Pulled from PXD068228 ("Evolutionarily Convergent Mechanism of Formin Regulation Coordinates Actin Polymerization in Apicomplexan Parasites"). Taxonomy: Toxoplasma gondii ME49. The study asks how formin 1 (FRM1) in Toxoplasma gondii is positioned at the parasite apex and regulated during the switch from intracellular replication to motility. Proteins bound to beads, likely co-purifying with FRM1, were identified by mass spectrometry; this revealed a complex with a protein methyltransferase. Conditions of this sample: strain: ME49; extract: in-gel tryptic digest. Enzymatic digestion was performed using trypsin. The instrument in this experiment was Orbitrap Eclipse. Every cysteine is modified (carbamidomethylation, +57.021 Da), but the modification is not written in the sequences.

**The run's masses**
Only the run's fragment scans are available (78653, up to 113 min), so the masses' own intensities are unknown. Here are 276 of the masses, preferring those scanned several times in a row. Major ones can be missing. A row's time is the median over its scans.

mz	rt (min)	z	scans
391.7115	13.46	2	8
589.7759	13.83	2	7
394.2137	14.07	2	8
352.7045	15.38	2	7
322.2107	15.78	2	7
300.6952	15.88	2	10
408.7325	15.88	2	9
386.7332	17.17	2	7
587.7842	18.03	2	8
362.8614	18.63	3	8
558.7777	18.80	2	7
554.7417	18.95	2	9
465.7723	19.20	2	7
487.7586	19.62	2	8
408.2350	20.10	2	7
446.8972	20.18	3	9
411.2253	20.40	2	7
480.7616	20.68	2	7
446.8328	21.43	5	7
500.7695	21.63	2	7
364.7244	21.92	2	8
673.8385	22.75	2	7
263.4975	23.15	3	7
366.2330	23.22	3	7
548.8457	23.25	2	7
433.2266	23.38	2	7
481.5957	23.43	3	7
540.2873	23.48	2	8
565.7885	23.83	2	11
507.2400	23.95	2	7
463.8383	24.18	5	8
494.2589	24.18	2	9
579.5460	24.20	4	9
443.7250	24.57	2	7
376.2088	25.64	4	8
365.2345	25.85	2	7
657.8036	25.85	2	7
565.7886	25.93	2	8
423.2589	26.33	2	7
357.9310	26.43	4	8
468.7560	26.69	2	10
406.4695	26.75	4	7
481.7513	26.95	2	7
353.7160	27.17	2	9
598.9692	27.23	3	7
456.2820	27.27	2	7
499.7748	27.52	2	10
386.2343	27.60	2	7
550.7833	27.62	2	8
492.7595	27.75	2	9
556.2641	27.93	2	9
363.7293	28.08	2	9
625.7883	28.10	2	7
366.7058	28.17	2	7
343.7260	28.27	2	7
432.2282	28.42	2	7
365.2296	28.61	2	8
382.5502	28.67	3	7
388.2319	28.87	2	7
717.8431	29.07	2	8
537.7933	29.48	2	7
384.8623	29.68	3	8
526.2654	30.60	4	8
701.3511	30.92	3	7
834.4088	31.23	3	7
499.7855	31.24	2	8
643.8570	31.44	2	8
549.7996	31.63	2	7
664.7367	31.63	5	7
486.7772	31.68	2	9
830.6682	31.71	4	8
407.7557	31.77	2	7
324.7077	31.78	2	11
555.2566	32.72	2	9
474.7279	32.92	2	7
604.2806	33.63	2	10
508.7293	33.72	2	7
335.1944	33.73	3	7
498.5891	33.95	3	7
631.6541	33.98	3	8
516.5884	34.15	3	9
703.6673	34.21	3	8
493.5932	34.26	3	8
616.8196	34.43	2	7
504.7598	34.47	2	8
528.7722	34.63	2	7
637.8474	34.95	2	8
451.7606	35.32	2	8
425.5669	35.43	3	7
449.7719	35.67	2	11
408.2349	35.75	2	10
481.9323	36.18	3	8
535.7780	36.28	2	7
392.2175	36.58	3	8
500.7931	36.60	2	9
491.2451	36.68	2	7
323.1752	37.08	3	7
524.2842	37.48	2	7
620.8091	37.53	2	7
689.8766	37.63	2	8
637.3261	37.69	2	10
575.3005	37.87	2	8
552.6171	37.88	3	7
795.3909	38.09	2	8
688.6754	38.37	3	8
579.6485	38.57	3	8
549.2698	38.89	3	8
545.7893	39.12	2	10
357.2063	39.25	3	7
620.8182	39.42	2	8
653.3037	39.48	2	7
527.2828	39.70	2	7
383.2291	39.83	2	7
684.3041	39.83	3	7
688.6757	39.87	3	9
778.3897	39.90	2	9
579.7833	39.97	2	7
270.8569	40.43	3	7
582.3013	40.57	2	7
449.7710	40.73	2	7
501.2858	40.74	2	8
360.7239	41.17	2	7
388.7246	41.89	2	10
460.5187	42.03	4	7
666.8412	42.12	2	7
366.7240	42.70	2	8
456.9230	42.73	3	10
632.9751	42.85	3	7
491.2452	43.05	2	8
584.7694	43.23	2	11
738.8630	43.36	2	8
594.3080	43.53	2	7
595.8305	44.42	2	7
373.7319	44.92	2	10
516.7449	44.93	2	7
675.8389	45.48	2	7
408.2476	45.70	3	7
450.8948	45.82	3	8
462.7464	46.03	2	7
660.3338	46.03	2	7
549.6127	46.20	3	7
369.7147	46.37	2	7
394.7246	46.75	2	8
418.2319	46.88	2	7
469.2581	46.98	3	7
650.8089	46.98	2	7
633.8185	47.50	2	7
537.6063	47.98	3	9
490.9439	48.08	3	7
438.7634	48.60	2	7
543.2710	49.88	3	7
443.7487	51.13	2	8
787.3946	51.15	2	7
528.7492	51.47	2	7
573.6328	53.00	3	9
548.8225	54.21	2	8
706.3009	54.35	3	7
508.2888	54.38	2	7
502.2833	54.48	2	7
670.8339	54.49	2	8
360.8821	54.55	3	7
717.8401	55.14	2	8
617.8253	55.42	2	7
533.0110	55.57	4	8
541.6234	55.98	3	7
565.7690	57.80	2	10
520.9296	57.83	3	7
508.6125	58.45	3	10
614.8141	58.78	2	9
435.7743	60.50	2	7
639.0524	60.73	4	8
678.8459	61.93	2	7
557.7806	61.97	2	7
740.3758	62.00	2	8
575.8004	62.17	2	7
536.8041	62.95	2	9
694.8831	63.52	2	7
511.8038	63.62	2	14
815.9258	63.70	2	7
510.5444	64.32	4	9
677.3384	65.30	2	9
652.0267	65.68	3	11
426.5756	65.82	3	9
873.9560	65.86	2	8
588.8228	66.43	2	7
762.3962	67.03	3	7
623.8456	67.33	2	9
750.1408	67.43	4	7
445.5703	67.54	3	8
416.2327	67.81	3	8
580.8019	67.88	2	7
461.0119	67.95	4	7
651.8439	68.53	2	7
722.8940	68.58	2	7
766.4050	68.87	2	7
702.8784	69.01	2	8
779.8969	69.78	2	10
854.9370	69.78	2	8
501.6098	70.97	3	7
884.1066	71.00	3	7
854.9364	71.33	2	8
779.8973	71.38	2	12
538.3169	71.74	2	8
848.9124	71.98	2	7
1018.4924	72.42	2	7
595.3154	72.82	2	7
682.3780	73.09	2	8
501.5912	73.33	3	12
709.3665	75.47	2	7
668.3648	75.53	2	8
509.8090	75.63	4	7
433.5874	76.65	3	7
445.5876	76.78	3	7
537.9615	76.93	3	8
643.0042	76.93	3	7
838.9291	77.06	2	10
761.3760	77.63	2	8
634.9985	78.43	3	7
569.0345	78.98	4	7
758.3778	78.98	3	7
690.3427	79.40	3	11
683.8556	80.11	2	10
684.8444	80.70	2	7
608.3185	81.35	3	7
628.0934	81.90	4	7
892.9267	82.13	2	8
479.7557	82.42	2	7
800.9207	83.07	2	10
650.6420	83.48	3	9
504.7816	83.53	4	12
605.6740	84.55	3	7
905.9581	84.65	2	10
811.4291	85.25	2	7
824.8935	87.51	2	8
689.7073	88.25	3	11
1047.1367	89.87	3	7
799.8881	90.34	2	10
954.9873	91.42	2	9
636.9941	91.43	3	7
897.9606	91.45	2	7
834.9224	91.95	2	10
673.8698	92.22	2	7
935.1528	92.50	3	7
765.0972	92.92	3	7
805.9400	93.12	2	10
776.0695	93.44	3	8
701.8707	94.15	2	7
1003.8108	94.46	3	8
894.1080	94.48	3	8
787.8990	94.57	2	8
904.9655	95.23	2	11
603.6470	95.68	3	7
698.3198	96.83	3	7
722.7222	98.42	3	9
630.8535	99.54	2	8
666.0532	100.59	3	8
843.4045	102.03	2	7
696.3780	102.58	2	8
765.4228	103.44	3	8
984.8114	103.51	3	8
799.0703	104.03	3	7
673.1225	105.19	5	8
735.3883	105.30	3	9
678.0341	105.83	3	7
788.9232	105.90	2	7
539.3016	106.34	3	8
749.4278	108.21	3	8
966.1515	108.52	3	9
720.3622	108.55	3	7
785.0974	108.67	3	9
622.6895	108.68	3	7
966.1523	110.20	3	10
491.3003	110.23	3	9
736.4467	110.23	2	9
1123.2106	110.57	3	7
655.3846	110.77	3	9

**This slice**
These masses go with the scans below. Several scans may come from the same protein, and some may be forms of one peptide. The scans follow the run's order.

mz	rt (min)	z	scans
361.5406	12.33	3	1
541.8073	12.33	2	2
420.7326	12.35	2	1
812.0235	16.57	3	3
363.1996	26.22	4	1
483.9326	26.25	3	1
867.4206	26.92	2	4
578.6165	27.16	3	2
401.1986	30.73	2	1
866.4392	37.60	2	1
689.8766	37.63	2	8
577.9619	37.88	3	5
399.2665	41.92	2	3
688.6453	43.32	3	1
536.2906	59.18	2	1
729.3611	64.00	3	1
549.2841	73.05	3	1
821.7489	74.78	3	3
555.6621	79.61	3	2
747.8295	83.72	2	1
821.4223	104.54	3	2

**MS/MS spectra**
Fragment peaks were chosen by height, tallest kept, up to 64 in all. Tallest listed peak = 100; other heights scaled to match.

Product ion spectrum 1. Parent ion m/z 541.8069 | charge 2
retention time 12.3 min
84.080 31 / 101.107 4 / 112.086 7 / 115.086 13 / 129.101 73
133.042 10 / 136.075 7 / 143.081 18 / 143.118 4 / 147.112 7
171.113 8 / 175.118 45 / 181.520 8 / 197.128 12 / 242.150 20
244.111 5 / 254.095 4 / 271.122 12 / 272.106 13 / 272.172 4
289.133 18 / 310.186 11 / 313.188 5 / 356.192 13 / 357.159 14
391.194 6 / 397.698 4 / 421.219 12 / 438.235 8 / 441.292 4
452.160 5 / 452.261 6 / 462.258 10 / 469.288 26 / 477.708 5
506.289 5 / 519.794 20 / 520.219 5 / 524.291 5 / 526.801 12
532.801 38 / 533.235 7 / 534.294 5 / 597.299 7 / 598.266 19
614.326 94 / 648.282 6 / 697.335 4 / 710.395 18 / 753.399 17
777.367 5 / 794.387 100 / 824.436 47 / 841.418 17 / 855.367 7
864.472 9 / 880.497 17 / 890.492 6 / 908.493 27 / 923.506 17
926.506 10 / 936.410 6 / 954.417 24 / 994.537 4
Potential peptides:
1) AAVARPGSPTR, probability 0.99
Source protein: Transmembrane protein (TGME49_311230, A0A125YPQ0)
Fragment ions:
y6	614.326
y8-17	824.436
y1	175.118
precursor-18^2	532.801
b10	908.493
b5	469.288
b3	242.150
b8	710.395
b2	143.081
y7-17	753.399
y9-17	923.506
a10	880.497
y3-17	356.192
a2	115.086
y9-17^2	462.258
AV internal	171.113
y6-17	597.299
R-17 immonium	112.086
b5-17	452.261
b10-18	890.492
y10^2	506.289
b4	313.188
y10-17	994.537
a5	441.292
AV-28 internal	143.118
Likely co-fragmented peptide: KCPVCYQK, charge 2, m/z 541.76; its peaks: y1 147.112, b2 289.133, y3 438.235, y4 598.266, y5 697.335, y6 794.387, b7 936.410, y7 954.417

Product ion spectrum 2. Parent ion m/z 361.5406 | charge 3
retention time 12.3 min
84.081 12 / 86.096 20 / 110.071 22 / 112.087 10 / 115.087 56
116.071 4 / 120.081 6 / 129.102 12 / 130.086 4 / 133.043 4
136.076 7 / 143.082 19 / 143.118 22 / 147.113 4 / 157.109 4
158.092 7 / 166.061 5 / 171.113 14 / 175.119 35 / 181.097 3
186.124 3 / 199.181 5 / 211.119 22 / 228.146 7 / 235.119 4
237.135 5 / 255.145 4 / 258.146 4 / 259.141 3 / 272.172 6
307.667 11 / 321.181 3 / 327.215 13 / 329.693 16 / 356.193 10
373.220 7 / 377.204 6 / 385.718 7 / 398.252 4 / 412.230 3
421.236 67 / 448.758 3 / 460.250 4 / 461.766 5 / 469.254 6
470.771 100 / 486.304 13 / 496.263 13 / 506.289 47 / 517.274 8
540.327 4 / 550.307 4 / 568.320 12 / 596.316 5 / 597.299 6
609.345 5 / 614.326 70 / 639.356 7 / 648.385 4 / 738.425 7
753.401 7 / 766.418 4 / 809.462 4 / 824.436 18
Same neutral mass as scan 1, at another charge and at about the same time. Recurring here: scan 1's b2, y1, y6 and y10^2.
Potential peptides:
1) AAVARPGSPTR, probability 0.98
Source protein: Transmembrane protein (TGME49_311230, A0A125YPQ0)
Fragment ions:
y9^2	470.771
y6	614.326
y8^2	421.236
a2	115.087
y10^2	506.289
y1	175.119
AV-28 internal	143.118
b2	143.082
y8-17	824.436
AV internal	171.113
VAR internal	327.215
y6^2	307.667
R-17 immonium	112.087
y3-17	356.193
y5	517.274
y3	373.220
AR internal	228.146
y7-17	753.401
y7^2	385.718
y1-17	158.092
y6-17	597.299
y7-17^2	377.204
y9-18^2	461.766
y6-18	596.316
AVAR internal	398.252
y1-18	157.109
y4	460.250
y8-18^2	412.230
y5^2	259.141

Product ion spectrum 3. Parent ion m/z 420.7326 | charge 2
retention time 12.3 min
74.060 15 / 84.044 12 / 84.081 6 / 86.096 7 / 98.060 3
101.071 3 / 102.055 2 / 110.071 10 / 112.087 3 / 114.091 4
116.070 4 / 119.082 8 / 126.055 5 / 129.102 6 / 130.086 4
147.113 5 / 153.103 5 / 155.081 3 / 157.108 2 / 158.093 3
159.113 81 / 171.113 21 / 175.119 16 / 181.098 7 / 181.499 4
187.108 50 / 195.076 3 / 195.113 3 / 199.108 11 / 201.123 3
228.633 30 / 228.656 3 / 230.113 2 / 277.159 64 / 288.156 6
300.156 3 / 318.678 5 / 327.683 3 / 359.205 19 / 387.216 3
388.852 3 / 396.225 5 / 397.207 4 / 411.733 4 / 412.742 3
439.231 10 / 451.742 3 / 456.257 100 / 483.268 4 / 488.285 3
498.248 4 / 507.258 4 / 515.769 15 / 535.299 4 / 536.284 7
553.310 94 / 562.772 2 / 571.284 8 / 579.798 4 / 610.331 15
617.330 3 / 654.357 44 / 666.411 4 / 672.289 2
Potential peptides:
1) SVTPPPSR, probability 0.98
Source protein: Transmembrane protein (TGME49_311230, A0A125YPQ0)
Fragment ions:
y4	456.257
y5	553.310
a2	159.113
y5^2	277.159
b2	187.108
y6	654.357
y4^2	228.633
TP-28 internal	171.113
y3	359.205
y1	175.119
T immonium	74.060
TP internal	199.108
y4-17	439.231
y5-17	536.284
TP-18 internal	181.098
b3	288.156
y6-18^2	318.678
y5-18	535.299
y1-17	158.093
y6^2	327.683
VT internal	201.123
R-17 immonium	112.087
PP internal	195.113
y1-18	157.108

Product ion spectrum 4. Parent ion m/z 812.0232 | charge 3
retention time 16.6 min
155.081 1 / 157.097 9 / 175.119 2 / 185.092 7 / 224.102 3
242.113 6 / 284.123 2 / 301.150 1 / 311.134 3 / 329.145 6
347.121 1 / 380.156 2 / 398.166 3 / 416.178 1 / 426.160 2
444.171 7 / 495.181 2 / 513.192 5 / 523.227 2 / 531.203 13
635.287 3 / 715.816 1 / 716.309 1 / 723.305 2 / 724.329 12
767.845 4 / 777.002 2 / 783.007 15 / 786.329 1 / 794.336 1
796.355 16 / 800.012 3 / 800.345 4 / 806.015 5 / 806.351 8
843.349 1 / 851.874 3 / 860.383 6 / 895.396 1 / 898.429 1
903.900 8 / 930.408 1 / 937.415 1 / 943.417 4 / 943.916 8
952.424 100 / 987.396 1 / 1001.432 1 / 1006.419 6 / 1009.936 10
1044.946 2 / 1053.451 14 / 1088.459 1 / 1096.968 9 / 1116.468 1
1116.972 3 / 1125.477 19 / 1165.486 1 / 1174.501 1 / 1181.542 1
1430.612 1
Potential peptides:
1) SPGSSDPSQGSPTSRPGEAETSCR, probability 0.99
Source protein: Transmembrane protein (TGME49_311230, A0A125YPQ0)
Fragment ions:
y18^2	952.424
y22^2	1125.477
y15^2	796.355
y23^3	783.007
y20^2	1053.451
b6	531.203
y13^2	724.329
y19^2	1009.936
a2	157.097
y21^2	1096.968
y17^2	903.900
y18-17^2	943.916
precursor-17^3	806.351
PGSSD internal	444.171
b2	185.092
y16^2	860.383
b3	242.113
b4	329.145
y9	1006.419
b6-18	513.192
precursor-18^3	806.015
y18-18^2	943.417
y14^2	767.845
b4-18	311.134
b3-18	224.102
b5-18	398.166
y22-17^2	1116.972
y16-17^2	851.874
y4	523.227
PGE internal	284.123
y20-17^2	1044.946
y1	175.119
y6	723.305
a4	301.150
y21-17^2	1088.459
PG internal	155.081
y19-17^2	1001.432
y13-17	1430.612
b9	843.349
y17-17^2	895.396
y22-18^2	1116.468
b5	416.178
b11	987.396
y13-17^2	715.816
y23-17^2	1165.486

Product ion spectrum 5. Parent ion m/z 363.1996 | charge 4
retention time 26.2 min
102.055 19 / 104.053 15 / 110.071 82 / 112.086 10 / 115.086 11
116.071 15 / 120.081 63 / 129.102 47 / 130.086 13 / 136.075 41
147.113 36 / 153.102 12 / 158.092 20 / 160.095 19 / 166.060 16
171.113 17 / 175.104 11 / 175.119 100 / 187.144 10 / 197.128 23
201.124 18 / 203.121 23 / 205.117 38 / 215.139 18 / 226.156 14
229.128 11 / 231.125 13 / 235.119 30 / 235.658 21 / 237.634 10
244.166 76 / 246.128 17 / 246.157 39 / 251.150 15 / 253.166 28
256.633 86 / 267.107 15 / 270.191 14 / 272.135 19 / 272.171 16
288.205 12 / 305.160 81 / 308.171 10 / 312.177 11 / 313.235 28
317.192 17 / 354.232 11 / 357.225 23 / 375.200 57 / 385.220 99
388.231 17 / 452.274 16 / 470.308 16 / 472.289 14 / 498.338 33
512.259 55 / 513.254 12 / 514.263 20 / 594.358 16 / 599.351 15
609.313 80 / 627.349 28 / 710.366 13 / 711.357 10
Potential peptides:
1) IRDLEITPHEAR, probability 0.99
Source protein: Transmembrane protein (TGME49_311230, A0A125YPQ0)
Fragment ions:
y1	175.119
b3	385.220
y4^2	256.633
H immonium	110.071
y5^2	305.160
y5	609.313
y3	375.200
y4	512.259
y2	246.157
PH internal	235.119
b2-17	253.166
b5	627.349
a3	357.225
IT-18 internal	197.128
y1-17	158.092
RDLE internal	514.263
RD internal	272.135
E immonium	102.055
IT internal	215.139
HE internal	267.107
a5	599.351
b2	270.191
y6	710.366
y2-17	229.128
IT-28 internal	187.144
R-17 immonium	112.086

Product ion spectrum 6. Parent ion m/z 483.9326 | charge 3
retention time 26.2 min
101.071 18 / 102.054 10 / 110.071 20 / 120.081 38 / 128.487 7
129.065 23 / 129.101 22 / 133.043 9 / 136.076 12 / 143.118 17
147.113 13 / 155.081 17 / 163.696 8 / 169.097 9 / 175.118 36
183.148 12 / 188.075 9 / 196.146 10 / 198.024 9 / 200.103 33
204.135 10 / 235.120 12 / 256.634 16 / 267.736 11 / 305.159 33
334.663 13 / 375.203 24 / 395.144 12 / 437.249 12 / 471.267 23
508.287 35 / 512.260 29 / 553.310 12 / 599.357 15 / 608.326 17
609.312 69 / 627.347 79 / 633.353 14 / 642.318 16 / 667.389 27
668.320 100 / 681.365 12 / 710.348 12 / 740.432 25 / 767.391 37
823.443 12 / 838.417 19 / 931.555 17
Same neutral mass as scan 5, at another charge and at about the same time. The peaks in common include that scan's b5, y1, y3, y4, y4^2, y5 and y5^2.
Potential peptides:
1) IRDLEITPHEAR, probability 0.99
Source protein: Transmembrane protein (TGME49_311230, A0A125YPQ0)
Fragment ions:
b5	627.347
y5	609.312
y1	175.118
y5^2	305.159
y4	512.260
b6	740.432
y3	375.203
H immonium	110.071
y4^2	256.634
y7	823.443
E immonium	102.054

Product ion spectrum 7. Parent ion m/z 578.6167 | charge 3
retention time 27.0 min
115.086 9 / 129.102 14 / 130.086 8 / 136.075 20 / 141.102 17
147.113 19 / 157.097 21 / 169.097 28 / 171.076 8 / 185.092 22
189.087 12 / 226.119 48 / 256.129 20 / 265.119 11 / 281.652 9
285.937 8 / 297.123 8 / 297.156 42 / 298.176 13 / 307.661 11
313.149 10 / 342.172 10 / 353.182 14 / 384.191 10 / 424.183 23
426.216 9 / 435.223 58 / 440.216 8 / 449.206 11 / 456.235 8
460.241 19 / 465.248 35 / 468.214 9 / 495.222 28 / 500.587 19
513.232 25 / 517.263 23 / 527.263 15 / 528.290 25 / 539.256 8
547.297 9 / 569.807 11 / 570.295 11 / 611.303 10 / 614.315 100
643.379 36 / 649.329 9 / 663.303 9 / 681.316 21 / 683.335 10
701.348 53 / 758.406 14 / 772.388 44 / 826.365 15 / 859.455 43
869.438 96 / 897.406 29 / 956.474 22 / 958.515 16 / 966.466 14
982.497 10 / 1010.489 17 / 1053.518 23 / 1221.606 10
Potential peptides:
1) ESPQAPAPSPASPGPSEK, probability 0.99
Source protein: Transmembrane protein (TGME49_311230, A0A125YPQ0)
Fragment ions:
y6	614.315
y9	869.438
y9^2	435.223
y7	701.348
PQ internal	226.119
y8	772.388
PQA internal	297.156
PQAPA internal	465.248
b5-18	495.222
AP internal	169.097
b5	513.232
y5	517.263
y11	1053.518
b4-18	424.183
y10	956.474
SP internal	185.092
b7	681.316
SP-28 internal	157.097
APS internal	256.129
y4	460.241
y1	147.113
AP-28 internal	141.102
y11^2	527.263
PAPS internal	353.182
y1-18	129.102
a2	189.087
y6^2	307.661
y13	1221.606
y13^2	611.303
y7-18^2	342.172
SPQ internal	313.149
y7-18	683.335
SPQA internal	384.191
y9-18^2	426.216
b7-18	663.303
y1-17	130.086
PSPAS internal	440.216

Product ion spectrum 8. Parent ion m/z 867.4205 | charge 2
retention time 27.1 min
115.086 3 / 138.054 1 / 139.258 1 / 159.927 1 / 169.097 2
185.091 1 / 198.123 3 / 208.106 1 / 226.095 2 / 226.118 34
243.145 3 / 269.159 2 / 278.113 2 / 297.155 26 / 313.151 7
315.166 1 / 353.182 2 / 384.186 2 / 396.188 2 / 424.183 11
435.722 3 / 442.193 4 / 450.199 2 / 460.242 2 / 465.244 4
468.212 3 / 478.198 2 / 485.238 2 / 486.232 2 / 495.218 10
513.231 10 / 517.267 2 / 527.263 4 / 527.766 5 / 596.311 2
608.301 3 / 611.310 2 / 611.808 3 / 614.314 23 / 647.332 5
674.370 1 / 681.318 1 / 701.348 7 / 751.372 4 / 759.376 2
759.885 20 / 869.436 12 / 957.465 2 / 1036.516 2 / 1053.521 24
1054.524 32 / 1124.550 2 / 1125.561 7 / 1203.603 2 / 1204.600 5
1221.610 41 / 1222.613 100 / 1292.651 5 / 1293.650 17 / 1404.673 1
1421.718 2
Same neutral mass as scan 7, at another charge and at about the same time. Recurring here: that scan's y5, y6, y7, y9, y11, y11^2, y13 and y13^2.
Potential peptides:
1) ESPQAPAPSPASPGPSEK, probability 0.99
Source protein: Transmembrane protein (TGME49_311230, A0A125YPQ0)
Fragment ions:
y13	1221.610
PQA internal	297.155
y11	1053.521
y6	614.314
y9	869.436
b4-18	424.183
b5	513.231
b5-18	495.218
y7	701.348
SPQ internal	313.151
y13-17	1204.600
y14	1292.651
y11^2+i	527.766
y11^2	527.263
PQAPA internal	465.244
b4	442.193
PGPSE internal	468.212
y13^2+i	611.808
y12	1124.550
y13^2	611.310
PAPS internal	353.182
SPQA internal	384.186
y4	460.242
y5	517.267
y16^2	759.376
a5	485.238
y13-18	1203.603
y6-18	596.311
b7	681.318

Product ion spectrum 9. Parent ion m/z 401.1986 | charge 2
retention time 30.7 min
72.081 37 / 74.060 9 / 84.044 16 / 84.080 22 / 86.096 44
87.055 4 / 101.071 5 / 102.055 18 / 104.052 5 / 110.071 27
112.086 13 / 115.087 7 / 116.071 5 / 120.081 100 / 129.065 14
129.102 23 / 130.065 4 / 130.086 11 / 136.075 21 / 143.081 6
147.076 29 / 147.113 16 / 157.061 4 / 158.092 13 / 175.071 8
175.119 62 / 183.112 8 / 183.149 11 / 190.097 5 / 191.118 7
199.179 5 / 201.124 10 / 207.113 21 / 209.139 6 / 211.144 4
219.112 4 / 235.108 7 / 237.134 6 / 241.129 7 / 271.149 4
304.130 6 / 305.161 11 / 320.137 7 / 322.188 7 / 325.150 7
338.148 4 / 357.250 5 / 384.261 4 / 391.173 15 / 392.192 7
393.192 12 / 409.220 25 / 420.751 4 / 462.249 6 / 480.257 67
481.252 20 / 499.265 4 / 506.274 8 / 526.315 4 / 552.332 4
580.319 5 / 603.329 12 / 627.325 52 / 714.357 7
Potential peptides:
1) SSFASFR, probability 0.99
Source protein: Transmembrane protein (TGME49_311230, A0A125YPQ0)
Fragment ions:
F immonium	120.081
y4	480.257
y1	175.119
y5	627.325
a2	147.076
y3	409.220
SF-28 internal	207.113
y1-17	158.092
R-17 immonium	112.086
y2-17	305.161
b2	175.071
SF internal	235.108
y2	322.188
precursor-18^2	392.192
y6	714.357
FA-28 internal	191.118
b3-18	304.130
y4-18	462.249
FA internal	219.112
b2-18	157.061

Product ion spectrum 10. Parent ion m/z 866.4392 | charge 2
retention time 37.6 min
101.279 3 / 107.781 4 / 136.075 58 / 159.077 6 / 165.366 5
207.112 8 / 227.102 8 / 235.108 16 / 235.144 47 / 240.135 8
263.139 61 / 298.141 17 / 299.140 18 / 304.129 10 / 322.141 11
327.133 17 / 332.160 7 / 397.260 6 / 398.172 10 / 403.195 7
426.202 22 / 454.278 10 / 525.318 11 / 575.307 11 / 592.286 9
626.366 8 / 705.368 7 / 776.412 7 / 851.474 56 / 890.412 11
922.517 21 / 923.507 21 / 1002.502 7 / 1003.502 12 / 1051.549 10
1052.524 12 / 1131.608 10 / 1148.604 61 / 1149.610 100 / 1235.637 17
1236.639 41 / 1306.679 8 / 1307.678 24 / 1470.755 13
Potential peptides:
1) VYYASPEAPQTAGHLK, probability 0.99
Source protein: Transmembrane protein (TGME49_311230, A0A125YPQ0)
Fragment ions:
b2	263.139
y11	1148.604
Y immonium	136.075
y8	851.474
a2	235.144
b3	426.202
y9	922.517
YY-28 internal	299.140
y12	1235.637
PEA internal	298.141
YY internal	327.133
YA internal	235.108
y5	525.318
YAS internal	322.141
y4	454.278
YAS-18 internal	304.129
y10	1051.549
YYA internal	398.172
PQTAGH internal	592.286
PE internal	227.102
y13	1306.679
y6	626.366
YA-28 internal	207.112
y3	397.260
AS internal	159.077

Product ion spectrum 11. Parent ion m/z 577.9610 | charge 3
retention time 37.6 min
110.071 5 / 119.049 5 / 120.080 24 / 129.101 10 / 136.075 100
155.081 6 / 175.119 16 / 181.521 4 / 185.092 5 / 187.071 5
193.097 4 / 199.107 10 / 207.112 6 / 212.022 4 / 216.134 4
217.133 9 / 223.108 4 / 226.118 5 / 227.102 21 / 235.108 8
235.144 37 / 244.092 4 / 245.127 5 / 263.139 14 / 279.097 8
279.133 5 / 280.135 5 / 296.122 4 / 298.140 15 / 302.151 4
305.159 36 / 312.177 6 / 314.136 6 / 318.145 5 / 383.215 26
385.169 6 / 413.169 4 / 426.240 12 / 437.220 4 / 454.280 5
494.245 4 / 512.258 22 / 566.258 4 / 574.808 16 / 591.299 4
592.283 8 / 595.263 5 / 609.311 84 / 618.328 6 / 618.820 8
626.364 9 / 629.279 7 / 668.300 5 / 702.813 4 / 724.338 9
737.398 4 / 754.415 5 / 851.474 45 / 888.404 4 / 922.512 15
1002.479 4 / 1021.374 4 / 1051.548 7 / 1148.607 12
The same neutral mass as scan 10, at another charge and at about the same time. Recurring here: that scan's b2, y4, y6, y8, y9, y10 and y11.
Potential peptides:
1) VYYASPEAPQTAGHLK, probability 0.99
Source protein: Transmembrane protein (TGME49_311230, A0A125YPQ0)
Fragment ions:
Y immonium	136.075
y12-18^2	609.311
y8	851.474
a2	235.144
PE internal	227.102
y11^2	574.808
y9	922.512
PEA internal	298.140
b2	263.139
y8^2	426.240
y11	1148.607
y1-18	129.101
PE-28 internal	199.107
y6	626.364
YA internal	235.108
PQTAGH internal	592.283
y10	1051.548
SPE internal	314.136
y12^2	618.328
YA-28 internal	207.112
ASPE internal	385.169
b2-18	245.127
y7	754.415
SP internal	185.092
PQ internal	226.118
y4	454.280
H immonium	110.071
y7-17	737.398
b5-18	566.258
SPE-18 internal	296.122
Likely co-fragmented peptide: FPGYSKPEGEGEGSYDPEAHR, charge 4, m/z 578.01; its peaks: y1 175.119, b3 302.151, y2 312.177, y3 383.215, y4 512.258, y6 724.338

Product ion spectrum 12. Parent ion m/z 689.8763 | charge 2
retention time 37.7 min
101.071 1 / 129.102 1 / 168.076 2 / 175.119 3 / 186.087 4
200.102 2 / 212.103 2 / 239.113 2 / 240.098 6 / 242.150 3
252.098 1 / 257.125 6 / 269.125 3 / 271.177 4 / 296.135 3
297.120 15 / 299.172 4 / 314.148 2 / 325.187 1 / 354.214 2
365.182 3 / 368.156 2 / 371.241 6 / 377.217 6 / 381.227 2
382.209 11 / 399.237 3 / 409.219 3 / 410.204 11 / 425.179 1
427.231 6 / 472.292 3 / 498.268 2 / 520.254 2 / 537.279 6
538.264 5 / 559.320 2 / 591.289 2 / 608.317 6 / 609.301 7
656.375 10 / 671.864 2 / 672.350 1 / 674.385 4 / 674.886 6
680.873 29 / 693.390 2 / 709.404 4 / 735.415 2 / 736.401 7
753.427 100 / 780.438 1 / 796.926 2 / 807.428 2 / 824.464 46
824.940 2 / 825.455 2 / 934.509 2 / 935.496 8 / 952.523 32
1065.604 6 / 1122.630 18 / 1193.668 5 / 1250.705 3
Potential peptides:
1) QGAGLQAPPSTPVR, probability 0.99
Source protein: Transmembrane protein (TGME49_311230, A0A125YPQ0)
Fragment ions:
y7	753.427
y8	824.464
y9	952.523
precursor-18^2	680.873
y11	1122.630
b4-17	297.120
b5-17	410.204
y6	656.375
y9-17	935.496
b7-17	609.301
y7-17	736.401
y7^2	377.217
y3	371.241
b3	257.125
b5	427.231
b6-18	537.279
b3-17	240.098
y10	1065.604
b7-18	608.317
y12	1193.668
b6-17	538.264
GLQ internal	299.172
b2	186.087
y1	175.119
a5	399.237
LQ internal	242.150
b4-18	296.135
b5-18	409.219
y4	472.292
b4	314.148
y7-18	735.415
y9-18	934.509
b2-18	168.076
y3-17	354.214
y5	559.320
b3-18	239.113
QA internal	200.102
a1	101.071

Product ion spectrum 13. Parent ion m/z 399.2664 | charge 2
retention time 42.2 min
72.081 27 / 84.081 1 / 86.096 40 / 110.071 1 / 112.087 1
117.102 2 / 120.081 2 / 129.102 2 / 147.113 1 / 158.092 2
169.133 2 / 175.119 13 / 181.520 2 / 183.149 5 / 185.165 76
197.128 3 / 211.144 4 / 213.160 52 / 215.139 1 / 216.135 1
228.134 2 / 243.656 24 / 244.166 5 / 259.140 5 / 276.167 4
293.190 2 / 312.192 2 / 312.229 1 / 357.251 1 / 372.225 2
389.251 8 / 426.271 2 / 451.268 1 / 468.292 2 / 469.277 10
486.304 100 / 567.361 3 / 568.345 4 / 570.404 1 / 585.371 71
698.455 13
Potential peptides:
1) VIVPLTR, probability 0.99
Source protein: Transmembrane protein (TGME49_311230, A0A125YPQ0)
Fragment ions:
y4	486.304
a2	185.165
y5	585.371
b2	213.160
L/I immonium	86.096
V immonium	72.081
y4^2	243.656
y6	698.455
y1	175.119
y4-17	469.277
y3	389.251
y2-17	259.140
PL-28 internal	183.149
y2	276.167
PL internal	211.144
y5-17	568.345
VP internal	197.128
y5-18	567.361
PLT internal	312.192
y4-18	468.292
VP-28 internal	169.133
y1-17	158.092
y5^2	293.190
y3-17	372.225
R-17 immonium	112.087
LT internal	215.139
b3	312.229

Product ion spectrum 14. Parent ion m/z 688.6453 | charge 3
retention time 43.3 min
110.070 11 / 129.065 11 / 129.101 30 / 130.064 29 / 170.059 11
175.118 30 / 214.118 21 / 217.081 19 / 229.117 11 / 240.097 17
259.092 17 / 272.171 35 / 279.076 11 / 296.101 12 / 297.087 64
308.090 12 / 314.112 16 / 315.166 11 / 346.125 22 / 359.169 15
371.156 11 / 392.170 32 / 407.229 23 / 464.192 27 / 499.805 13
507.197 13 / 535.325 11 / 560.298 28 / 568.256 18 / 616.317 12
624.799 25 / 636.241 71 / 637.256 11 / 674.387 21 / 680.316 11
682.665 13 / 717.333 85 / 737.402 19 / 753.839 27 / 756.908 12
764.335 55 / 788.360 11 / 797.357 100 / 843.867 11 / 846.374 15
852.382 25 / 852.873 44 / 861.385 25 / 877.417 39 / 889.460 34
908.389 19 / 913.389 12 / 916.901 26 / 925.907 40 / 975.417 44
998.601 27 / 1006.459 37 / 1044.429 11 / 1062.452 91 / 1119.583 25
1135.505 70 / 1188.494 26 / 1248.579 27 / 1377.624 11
Potential peptides:
1) GGVEQSEEIEELKGDCER, probability 0.99
Source protein: Transmembrane protein (TGME49_311230, A0A125YPQ0)
Fragment ions:
y13^2	797.357
y5	636.241
y9	1135.505
y6	764.335
y14-17^2	852.873
y15^2	925.907
y7	877.417
y8	1006.459
y1	175.118
y3	464.192
y12^2	753.839
y10	1248.579
y15-18^2	916.901
y10^2	624.799
y14-18^2	852.382
y14^2	861.385
SEE internal	346.125
b3	214.118
SE internal	217.081
y9^2	568.256
EE internal	259.092
VE internal	229.117
y11	1377.624
y11-18^2	680.316
Likely co-fragmented peptide: EWSEEPIDCGR, charge 2, m/z 689.29; its peaks: y3 392.170, y4 507.197, y6 717.333, y7 846.374, y8 975.417, y9 1062.452

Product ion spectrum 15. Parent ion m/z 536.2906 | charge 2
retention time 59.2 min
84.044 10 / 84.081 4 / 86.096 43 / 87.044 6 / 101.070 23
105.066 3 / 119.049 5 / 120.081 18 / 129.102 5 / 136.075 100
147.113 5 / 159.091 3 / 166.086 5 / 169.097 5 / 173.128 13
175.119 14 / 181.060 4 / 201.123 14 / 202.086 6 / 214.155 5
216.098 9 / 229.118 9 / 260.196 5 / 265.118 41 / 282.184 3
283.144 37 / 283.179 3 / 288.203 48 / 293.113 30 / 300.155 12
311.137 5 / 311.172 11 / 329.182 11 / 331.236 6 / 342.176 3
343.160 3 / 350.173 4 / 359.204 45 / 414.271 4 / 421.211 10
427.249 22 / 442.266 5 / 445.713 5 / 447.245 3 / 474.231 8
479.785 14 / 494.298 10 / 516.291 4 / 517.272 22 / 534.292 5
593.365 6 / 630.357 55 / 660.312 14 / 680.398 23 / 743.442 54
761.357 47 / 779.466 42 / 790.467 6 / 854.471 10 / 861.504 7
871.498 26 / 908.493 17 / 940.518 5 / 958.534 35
Potential peptides:
1) EAQLINDLR, probability 0.90
Source protein: NF-kappa-B-activating protein C-terminal domain-containing protein (TGME49_288350, S8EWP5)
Fragment ions:
y5	630.357
y6	743.442
y2	288.203
L/I immonium	86.096
y7	871.498
Q immonium	101.070
y4	517.272
y7-18^2	427.249
y1	175.119
y7-17	854.471
E-18 immonium	84.044
b3-18	311.137
IND internal	343.160

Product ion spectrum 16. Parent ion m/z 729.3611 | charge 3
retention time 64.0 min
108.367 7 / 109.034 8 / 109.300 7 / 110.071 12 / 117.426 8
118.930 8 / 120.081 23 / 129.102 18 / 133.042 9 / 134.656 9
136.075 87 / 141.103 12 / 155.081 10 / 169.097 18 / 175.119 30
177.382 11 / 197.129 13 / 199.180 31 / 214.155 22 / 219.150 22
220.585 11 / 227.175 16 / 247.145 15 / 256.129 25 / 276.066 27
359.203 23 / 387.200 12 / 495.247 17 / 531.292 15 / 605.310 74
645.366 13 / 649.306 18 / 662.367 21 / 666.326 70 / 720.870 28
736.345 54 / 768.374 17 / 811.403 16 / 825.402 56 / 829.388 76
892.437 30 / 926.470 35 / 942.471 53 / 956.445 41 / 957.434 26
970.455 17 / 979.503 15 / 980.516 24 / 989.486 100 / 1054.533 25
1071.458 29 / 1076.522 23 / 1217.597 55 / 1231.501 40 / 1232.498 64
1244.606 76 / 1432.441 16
Potential peptides:
1) HADTLQYLPASPGVSGVCASR, probability 0.90
Source protein: Transmembrane protein (TGME49_311230, A0A125YPQ0)
Fragment ions:
y10	989.486
Y immonium	136.075
b7	829.388
y13	1244.606
b6	666.326
y7	736.345
b8	942.471
y1	175.119
y9	892.437
PAS internal	256.129
y11	1076.522
y6	649.306
y10^2	495.247
H immonium	110.071
C(cam) immonium	133.042

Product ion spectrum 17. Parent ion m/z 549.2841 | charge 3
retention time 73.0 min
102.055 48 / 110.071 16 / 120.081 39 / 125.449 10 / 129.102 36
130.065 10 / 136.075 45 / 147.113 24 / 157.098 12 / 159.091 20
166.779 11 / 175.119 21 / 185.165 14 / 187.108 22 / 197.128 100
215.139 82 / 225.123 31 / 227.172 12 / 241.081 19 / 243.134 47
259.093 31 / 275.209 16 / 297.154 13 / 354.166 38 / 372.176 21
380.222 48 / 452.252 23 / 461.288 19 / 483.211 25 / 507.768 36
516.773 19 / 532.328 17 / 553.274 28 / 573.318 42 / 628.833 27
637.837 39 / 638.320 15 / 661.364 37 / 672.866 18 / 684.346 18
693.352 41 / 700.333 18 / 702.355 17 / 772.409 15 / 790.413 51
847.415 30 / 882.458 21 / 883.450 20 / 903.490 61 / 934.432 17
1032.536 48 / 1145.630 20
Potential peptides:
1) ELEELELEEAWKK, probability 0.99
Source protein: NF-kappa-B-activating protein C-terminal domain-containing protein (TGME49_288350, S8EWP5)
Fragment ions:
a2	215.139
y7	903.490
y6	790.413
a1	102.055
y8	1032.536
b2	243.134
y9^2	573.318
y11-18^2	693.352
y10^2	637.837
b3-18	354.166
y5	661.364
y8-18^2	507.768
y1-18	129.102
b2-18	225.123
EE internal	259.093
y10-18^2	628.833
b4-18	483.211
y1	147.113
y7^2	452.252
b3	372.176
W immonium	159.091
y9	1145.630
y3	461.288
y8^2	516.773
EE-18 internal	241.081
y11^2	702.355
y4	532.328
y2	275.209
y6-18	772.409

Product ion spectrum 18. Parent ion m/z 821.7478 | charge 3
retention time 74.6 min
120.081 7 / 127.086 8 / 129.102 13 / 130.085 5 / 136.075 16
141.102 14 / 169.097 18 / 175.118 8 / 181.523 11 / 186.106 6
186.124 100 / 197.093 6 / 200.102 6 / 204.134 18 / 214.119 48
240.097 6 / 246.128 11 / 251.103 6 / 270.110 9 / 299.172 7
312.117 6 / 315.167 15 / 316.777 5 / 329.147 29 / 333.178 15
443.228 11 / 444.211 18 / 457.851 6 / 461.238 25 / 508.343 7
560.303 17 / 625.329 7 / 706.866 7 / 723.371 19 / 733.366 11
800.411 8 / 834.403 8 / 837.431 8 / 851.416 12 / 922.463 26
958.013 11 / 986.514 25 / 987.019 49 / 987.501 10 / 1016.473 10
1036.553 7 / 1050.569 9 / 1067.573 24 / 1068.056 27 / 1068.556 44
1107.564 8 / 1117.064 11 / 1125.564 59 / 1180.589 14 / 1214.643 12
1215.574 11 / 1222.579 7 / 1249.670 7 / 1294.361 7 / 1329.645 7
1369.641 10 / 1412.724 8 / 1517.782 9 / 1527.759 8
Potential peptides:
1) NVDYGGALRPGEGAAIAQYVQEGK, probability 0.99
Source protein: NF-kappa-B-activating protein C-terminal domain-containing protein (TGME49_288350, S8EWP5)
Fragment ions:
a2	186.124
y22^2	1125.564
y20^2+i	987.019
b2	214.119
y21^2+i	1068.556
b3	329.147
y21^2	1068.056
y8	922.463
y20^2	986.514
y4	461.238
y6	723.371
y4-17	444.211
y2	204.134
y5	560.303
Y immonium	136.075
y3	333.178
y3-18	315.167
y1-18	129.102
y7	851.416
y4-18	443.228
y19^2	958.013
y22-17^2	1117.064
y15	1517.782
y16^2	837.431
y7-17	834.403
GGAL internal	299.172
b3-17	312.117
AQ internal	200.102
b2-17	197.093
y1-17	130.085

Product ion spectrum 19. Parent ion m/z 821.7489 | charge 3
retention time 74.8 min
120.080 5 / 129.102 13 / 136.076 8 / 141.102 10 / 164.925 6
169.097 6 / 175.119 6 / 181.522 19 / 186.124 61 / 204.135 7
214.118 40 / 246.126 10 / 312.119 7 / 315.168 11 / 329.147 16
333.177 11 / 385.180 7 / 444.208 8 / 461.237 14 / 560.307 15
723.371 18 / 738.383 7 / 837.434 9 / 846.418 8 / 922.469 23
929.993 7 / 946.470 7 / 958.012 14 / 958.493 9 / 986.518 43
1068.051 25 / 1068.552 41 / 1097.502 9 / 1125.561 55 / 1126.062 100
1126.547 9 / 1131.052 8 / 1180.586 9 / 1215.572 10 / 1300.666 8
Same precursor as scan 18 and at about the same time. Shared peaks include that scan's y5, y6, y8, y16^2, y19^2, y20^2, y21^2 and y22^2.
Potential peptides:
1) NVDYGGALRPGEGAAIAQYVQEGK, probability 0.99
Source protein: NF-kappa-B-activating protein C-terminal domain-containing protein (TGME49_288350, S8EWP5)
Fragment ions:
y22^2+i	1126.062
a2	186.124
y22^2	1125.561
y20^2	986.518
y21^2+i	1068.552
b2	214.118
y21^2	1068.051
y8	922.469
y6	723.371
b3	329.147
y5	560.307
y19^2	958.012
y4	461.237
y1-18	129.102
y3	333.177
y3-18	315.168
y16^2	837.434
Y immonium	136.076
y4-17	444.208
b9	946.470
b3-17	312.119
y2	204.135

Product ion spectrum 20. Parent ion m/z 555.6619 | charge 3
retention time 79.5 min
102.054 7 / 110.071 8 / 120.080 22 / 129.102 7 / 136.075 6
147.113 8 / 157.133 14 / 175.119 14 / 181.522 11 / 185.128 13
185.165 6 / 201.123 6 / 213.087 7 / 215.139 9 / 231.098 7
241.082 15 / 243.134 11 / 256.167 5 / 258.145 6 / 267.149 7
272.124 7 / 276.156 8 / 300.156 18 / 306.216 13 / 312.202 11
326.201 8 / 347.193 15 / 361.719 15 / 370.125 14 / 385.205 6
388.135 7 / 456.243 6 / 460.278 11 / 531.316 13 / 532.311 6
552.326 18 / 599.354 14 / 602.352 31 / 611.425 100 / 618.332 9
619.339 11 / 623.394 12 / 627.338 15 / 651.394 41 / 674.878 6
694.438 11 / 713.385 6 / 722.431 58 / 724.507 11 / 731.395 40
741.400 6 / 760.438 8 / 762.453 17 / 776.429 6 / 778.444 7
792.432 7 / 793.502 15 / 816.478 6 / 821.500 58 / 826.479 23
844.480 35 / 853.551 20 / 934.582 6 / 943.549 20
Potential peptides:
1) ALRPNVAVLEAALAEK, probability 0.99
Source protein: NF-kappa-B-activating protein C-terminal domain-containing protein (TGME49_288350, S8EWP5)
Fragment ions:
b7	722.431
b8	821.500
b6	651.394
y7	731.395
y8	844.480
y6	602.352
y9	943.549
b5	552.326
b7^2	361.719
y3	347.193
a8	793.502
a2	157.133
b2	185.128
y5	531.316
LE internal	243.134
y4	460.278
a7	694.438
LE-28 internal	215.139
b6^2	326.201
y2	276.156
y1	147.113
y1-18	129.102
EAA internal	272.124
E immonium	102.054
b10^2	532.311
b9	934.582
y7-18	713.385
y2-18	258.145
AAL internal	256.167
Likely co-fragmented peptide: EEELPLLIR, charge 2, m/z 556.32; its peaks: y1 175.119, b3 388.135, y5 611.425, y6 724.507, y7 853.551

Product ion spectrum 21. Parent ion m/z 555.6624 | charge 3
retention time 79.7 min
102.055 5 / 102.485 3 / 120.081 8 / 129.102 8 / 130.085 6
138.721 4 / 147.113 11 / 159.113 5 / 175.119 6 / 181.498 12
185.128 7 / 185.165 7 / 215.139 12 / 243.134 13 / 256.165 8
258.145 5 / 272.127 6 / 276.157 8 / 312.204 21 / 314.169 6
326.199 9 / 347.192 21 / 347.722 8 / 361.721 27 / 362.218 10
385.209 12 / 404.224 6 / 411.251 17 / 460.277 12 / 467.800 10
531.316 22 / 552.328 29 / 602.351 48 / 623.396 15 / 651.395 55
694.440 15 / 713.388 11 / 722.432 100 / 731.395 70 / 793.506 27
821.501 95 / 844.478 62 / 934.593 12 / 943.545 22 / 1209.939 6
The same precursor as scan 20 and at about the same time. The peaks in common include that scan's y2, y3, y4, y5, y6, y7, y8 and y9.
Potential peptides:
1) ALRPNVAVLEAALAEK, probability 0.99
Source protein: NF-kappa-B-activating protein C-terminal domain-containing protein (TGME49_288350, S8EWP5)
Fragment ions:
b7	722.432
b8	821.501
y7	731.395
y8	844.478
b6	651.395
y6	602.351
b5	552.328
a8	793.506
b7^2	361.721
y5	531.316
y9	943.545
y3	347.192
b8^2	411.251
a7	694.440
a6	623.396
LE internal	243.134
LEAA internal	385.209
b9	934.593
y4	460.277
LE-28 internal	215.139
y7-18	713.388
y1	147.113
b9^2	467.800
b6^2	326.199
AAL internal	256.165
y2	276.157
y1-18	129.102
b2	185.128
LEA internal	314.169
y1-17	130.085
y2-18	258.145
E immonium	102.055

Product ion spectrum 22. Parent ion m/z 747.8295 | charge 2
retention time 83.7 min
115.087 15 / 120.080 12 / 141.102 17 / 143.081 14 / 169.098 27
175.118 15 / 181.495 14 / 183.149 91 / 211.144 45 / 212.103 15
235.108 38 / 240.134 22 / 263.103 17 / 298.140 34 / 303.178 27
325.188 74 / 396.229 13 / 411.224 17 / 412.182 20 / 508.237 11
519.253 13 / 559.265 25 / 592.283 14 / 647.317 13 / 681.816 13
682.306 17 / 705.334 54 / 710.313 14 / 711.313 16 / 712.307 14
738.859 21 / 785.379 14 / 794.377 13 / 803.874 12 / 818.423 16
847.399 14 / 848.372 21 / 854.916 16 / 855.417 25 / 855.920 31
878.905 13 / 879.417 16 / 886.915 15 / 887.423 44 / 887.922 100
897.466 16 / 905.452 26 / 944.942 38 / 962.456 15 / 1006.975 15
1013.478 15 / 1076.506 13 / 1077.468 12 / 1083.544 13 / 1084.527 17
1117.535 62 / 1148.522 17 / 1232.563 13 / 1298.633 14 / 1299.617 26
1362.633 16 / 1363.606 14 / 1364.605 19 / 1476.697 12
Potential peptides:
1) DFDPDSLWTDQR, probability 0.99
Source protein: NF-kappa-B-activating protein C-terminal domain-containing protein (TGME49_288350, S8EWP5)
Fragment ions:
y9	1117.535
y5	705.334
y7-18	887.423
a2	235.108
y2	303.178
y7	905.452
y9^2	559.265
b2	263.103
y6	818.423
y1	175.118
y10	1232.563
y4	519.253
b9	1077.468
F immonium	120.080

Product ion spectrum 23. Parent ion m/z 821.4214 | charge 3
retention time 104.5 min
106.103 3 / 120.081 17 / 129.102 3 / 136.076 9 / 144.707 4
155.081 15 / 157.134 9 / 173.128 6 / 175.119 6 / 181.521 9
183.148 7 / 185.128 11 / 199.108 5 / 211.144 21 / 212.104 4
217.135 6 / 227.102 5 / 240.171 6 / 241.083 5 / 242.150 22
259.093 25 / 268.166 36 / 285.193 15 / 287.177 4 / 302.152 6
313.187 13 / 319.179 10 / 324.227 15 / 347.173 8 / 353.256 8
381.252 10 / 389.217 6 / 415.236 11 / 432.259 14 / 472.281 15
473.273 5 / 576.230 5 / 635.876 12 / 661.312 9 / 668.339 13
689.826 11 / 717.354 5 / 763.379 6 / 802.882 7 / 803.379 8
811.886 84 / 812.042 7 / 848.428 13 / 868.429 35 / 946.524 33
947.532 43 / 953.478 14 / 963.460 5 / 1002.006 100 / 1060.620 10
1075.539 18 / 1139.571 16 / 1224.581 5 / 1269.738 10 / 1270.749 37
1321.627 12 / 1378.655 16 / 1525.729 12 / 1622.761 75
Potential peptides:
1) LAGAFPGILPFGPNFDKEEWTR, probability 0.99
Source protein: NF-kappa-B-activating protein C-terminal domain-containing protein (TGME49_288350, S8EWP5)
Fragment ions:
y17^2	1002.006
y13^2	811.886
y13	1622.761
PGI internal	268.166
y14^2	868.429
EE internal	259.093
b3	242.150
LP internal	211.144
y18^2	1075.539
F immonium	120.081
y11	1378.655
y20^2	1139.571
a4	285.193
ILP internal	324.227
PG internal	155.081
y16^2	953.478
b4	313.187
y6	848.428
y12	1525.729
y10	1321.627
b2	185.128
y11^2	689.826
FPGI internal	415.236
PGIL internal	381.252
y10^2	661.312
a2	157.134
AGAF internal	347.173
y13-17^2	803.379
LP-28 internal	183.148
y13-18^2	802.882
FPG internal	302.152
y1	175.119
y9	1224.581
y7	963.460
EE-18 internal	241.083
PN internal	212.104

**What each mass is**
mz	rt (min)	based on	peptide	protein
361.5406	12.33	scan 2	AAVARPGSPTR	Transmembrane protein (A0A125YPQ0)
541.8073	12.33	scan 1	AAVARPGSPTR	Transmembrane protein (A0A125YPQ0)
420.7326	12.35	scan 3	SVTPPPSR	Transmembrane protein (A0A125YPQ0)
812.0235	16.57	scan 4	SPGSSDPSQGSPTSRPGEAETSCR	Transmembrane protein (A0A125YPQ0)
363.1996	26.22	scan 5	IRDLEITPHEAR	Transmembrane protein (A0A125YPQ0)
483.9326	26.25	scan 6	IRDLEITPHEAR	Transmembrane protein (A0A125YPQ0)
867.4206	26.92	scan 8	ESPQAPAPSPASPGPSEK	Transmembrane protein (A0A125YPQ0)
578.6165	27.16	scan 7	ESPQAPAPSPASPGPSEK	Transmembrane protein (A0A125YPQ0)
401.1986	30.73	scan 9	SSFASFR	Transmembrane protein (A0A125YPQ0)
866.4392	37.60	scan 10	VYYASPEAPQTAGHLK	Transmembrane protein (A0A125YPQ0)
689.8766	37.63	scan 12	QGAGLQAPPSTPVR	Transmembrane protein (A0A125YPQ0)
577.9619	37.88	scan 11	VYYASPEAPQTAGHLK	Transmembrane protein (A0A125YPQ0)
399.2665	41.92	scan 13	VIVPLTR	Transmembrane protein (A0A125YPQ0)
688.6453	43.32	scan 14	GGVEQSEEIEELKGDCER	Transmembrane protein (A0A125YPQ0)
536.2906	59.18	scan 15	EAQLINDLR	NF-kappa-B-activating protein C-terminal domain-containing protein (S8EWP5)
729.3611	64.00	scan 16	HADTLQYLPASPGVSGVCASR	Transmembrane protein (A0A125YPQ0)
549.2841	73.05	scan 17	ELEELELEEAWKK	NF-kappa-B-activating protein C-terminal domain-containing protein (S8EWP5)
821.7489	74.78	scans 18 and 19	NVDYGGALRPGEGAAIAQYVQEGK	NF-kappa-B-activating protein C-terminal domain-containing protein (S8EWP5)
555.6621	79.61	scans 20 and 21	ALRPNVAVLEAALAEK	NF-kappa-B-activating protein C-terminal domain-containing protein (S8EWP5)
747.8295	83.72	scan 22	DFDPDSLWTDQR	NF-kappa-B-activating protein C-terminal domain-containing protein (S8EWP5)
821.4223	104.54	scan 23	LAGAFPGILPFGPNFDKEEWTR	NF-kappa-B-activating protein C-terminal domain-containing protein (S8EWP5)

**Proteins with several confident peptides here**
- Scans 1, 2, 3, 4, 5, 6, 7, 8, 9, 10, 11, 12, 13, 14 and 16: 11 peptides of Transmembrane protein (TGME49_311230, A0A125YPQ0). These scans cover residues 2008-2025, 2444-2450, 2565-2576, 2797-2817, 2847-2853, 2949-2989, 3053-3060 and 3257-3298 of its 4690 residues.
- Scans 15, 17, 18, 19, 20, 21, 22 and 23: 6 peptides of NF-kappa-B-activating protein C-terminal domain-containing protein (TGME49_288350, S8EWP5). These scans cover residues 513-534, 550-561, 723-735, 896-911, 949-972 and 1037-1045 of its 1068 residues.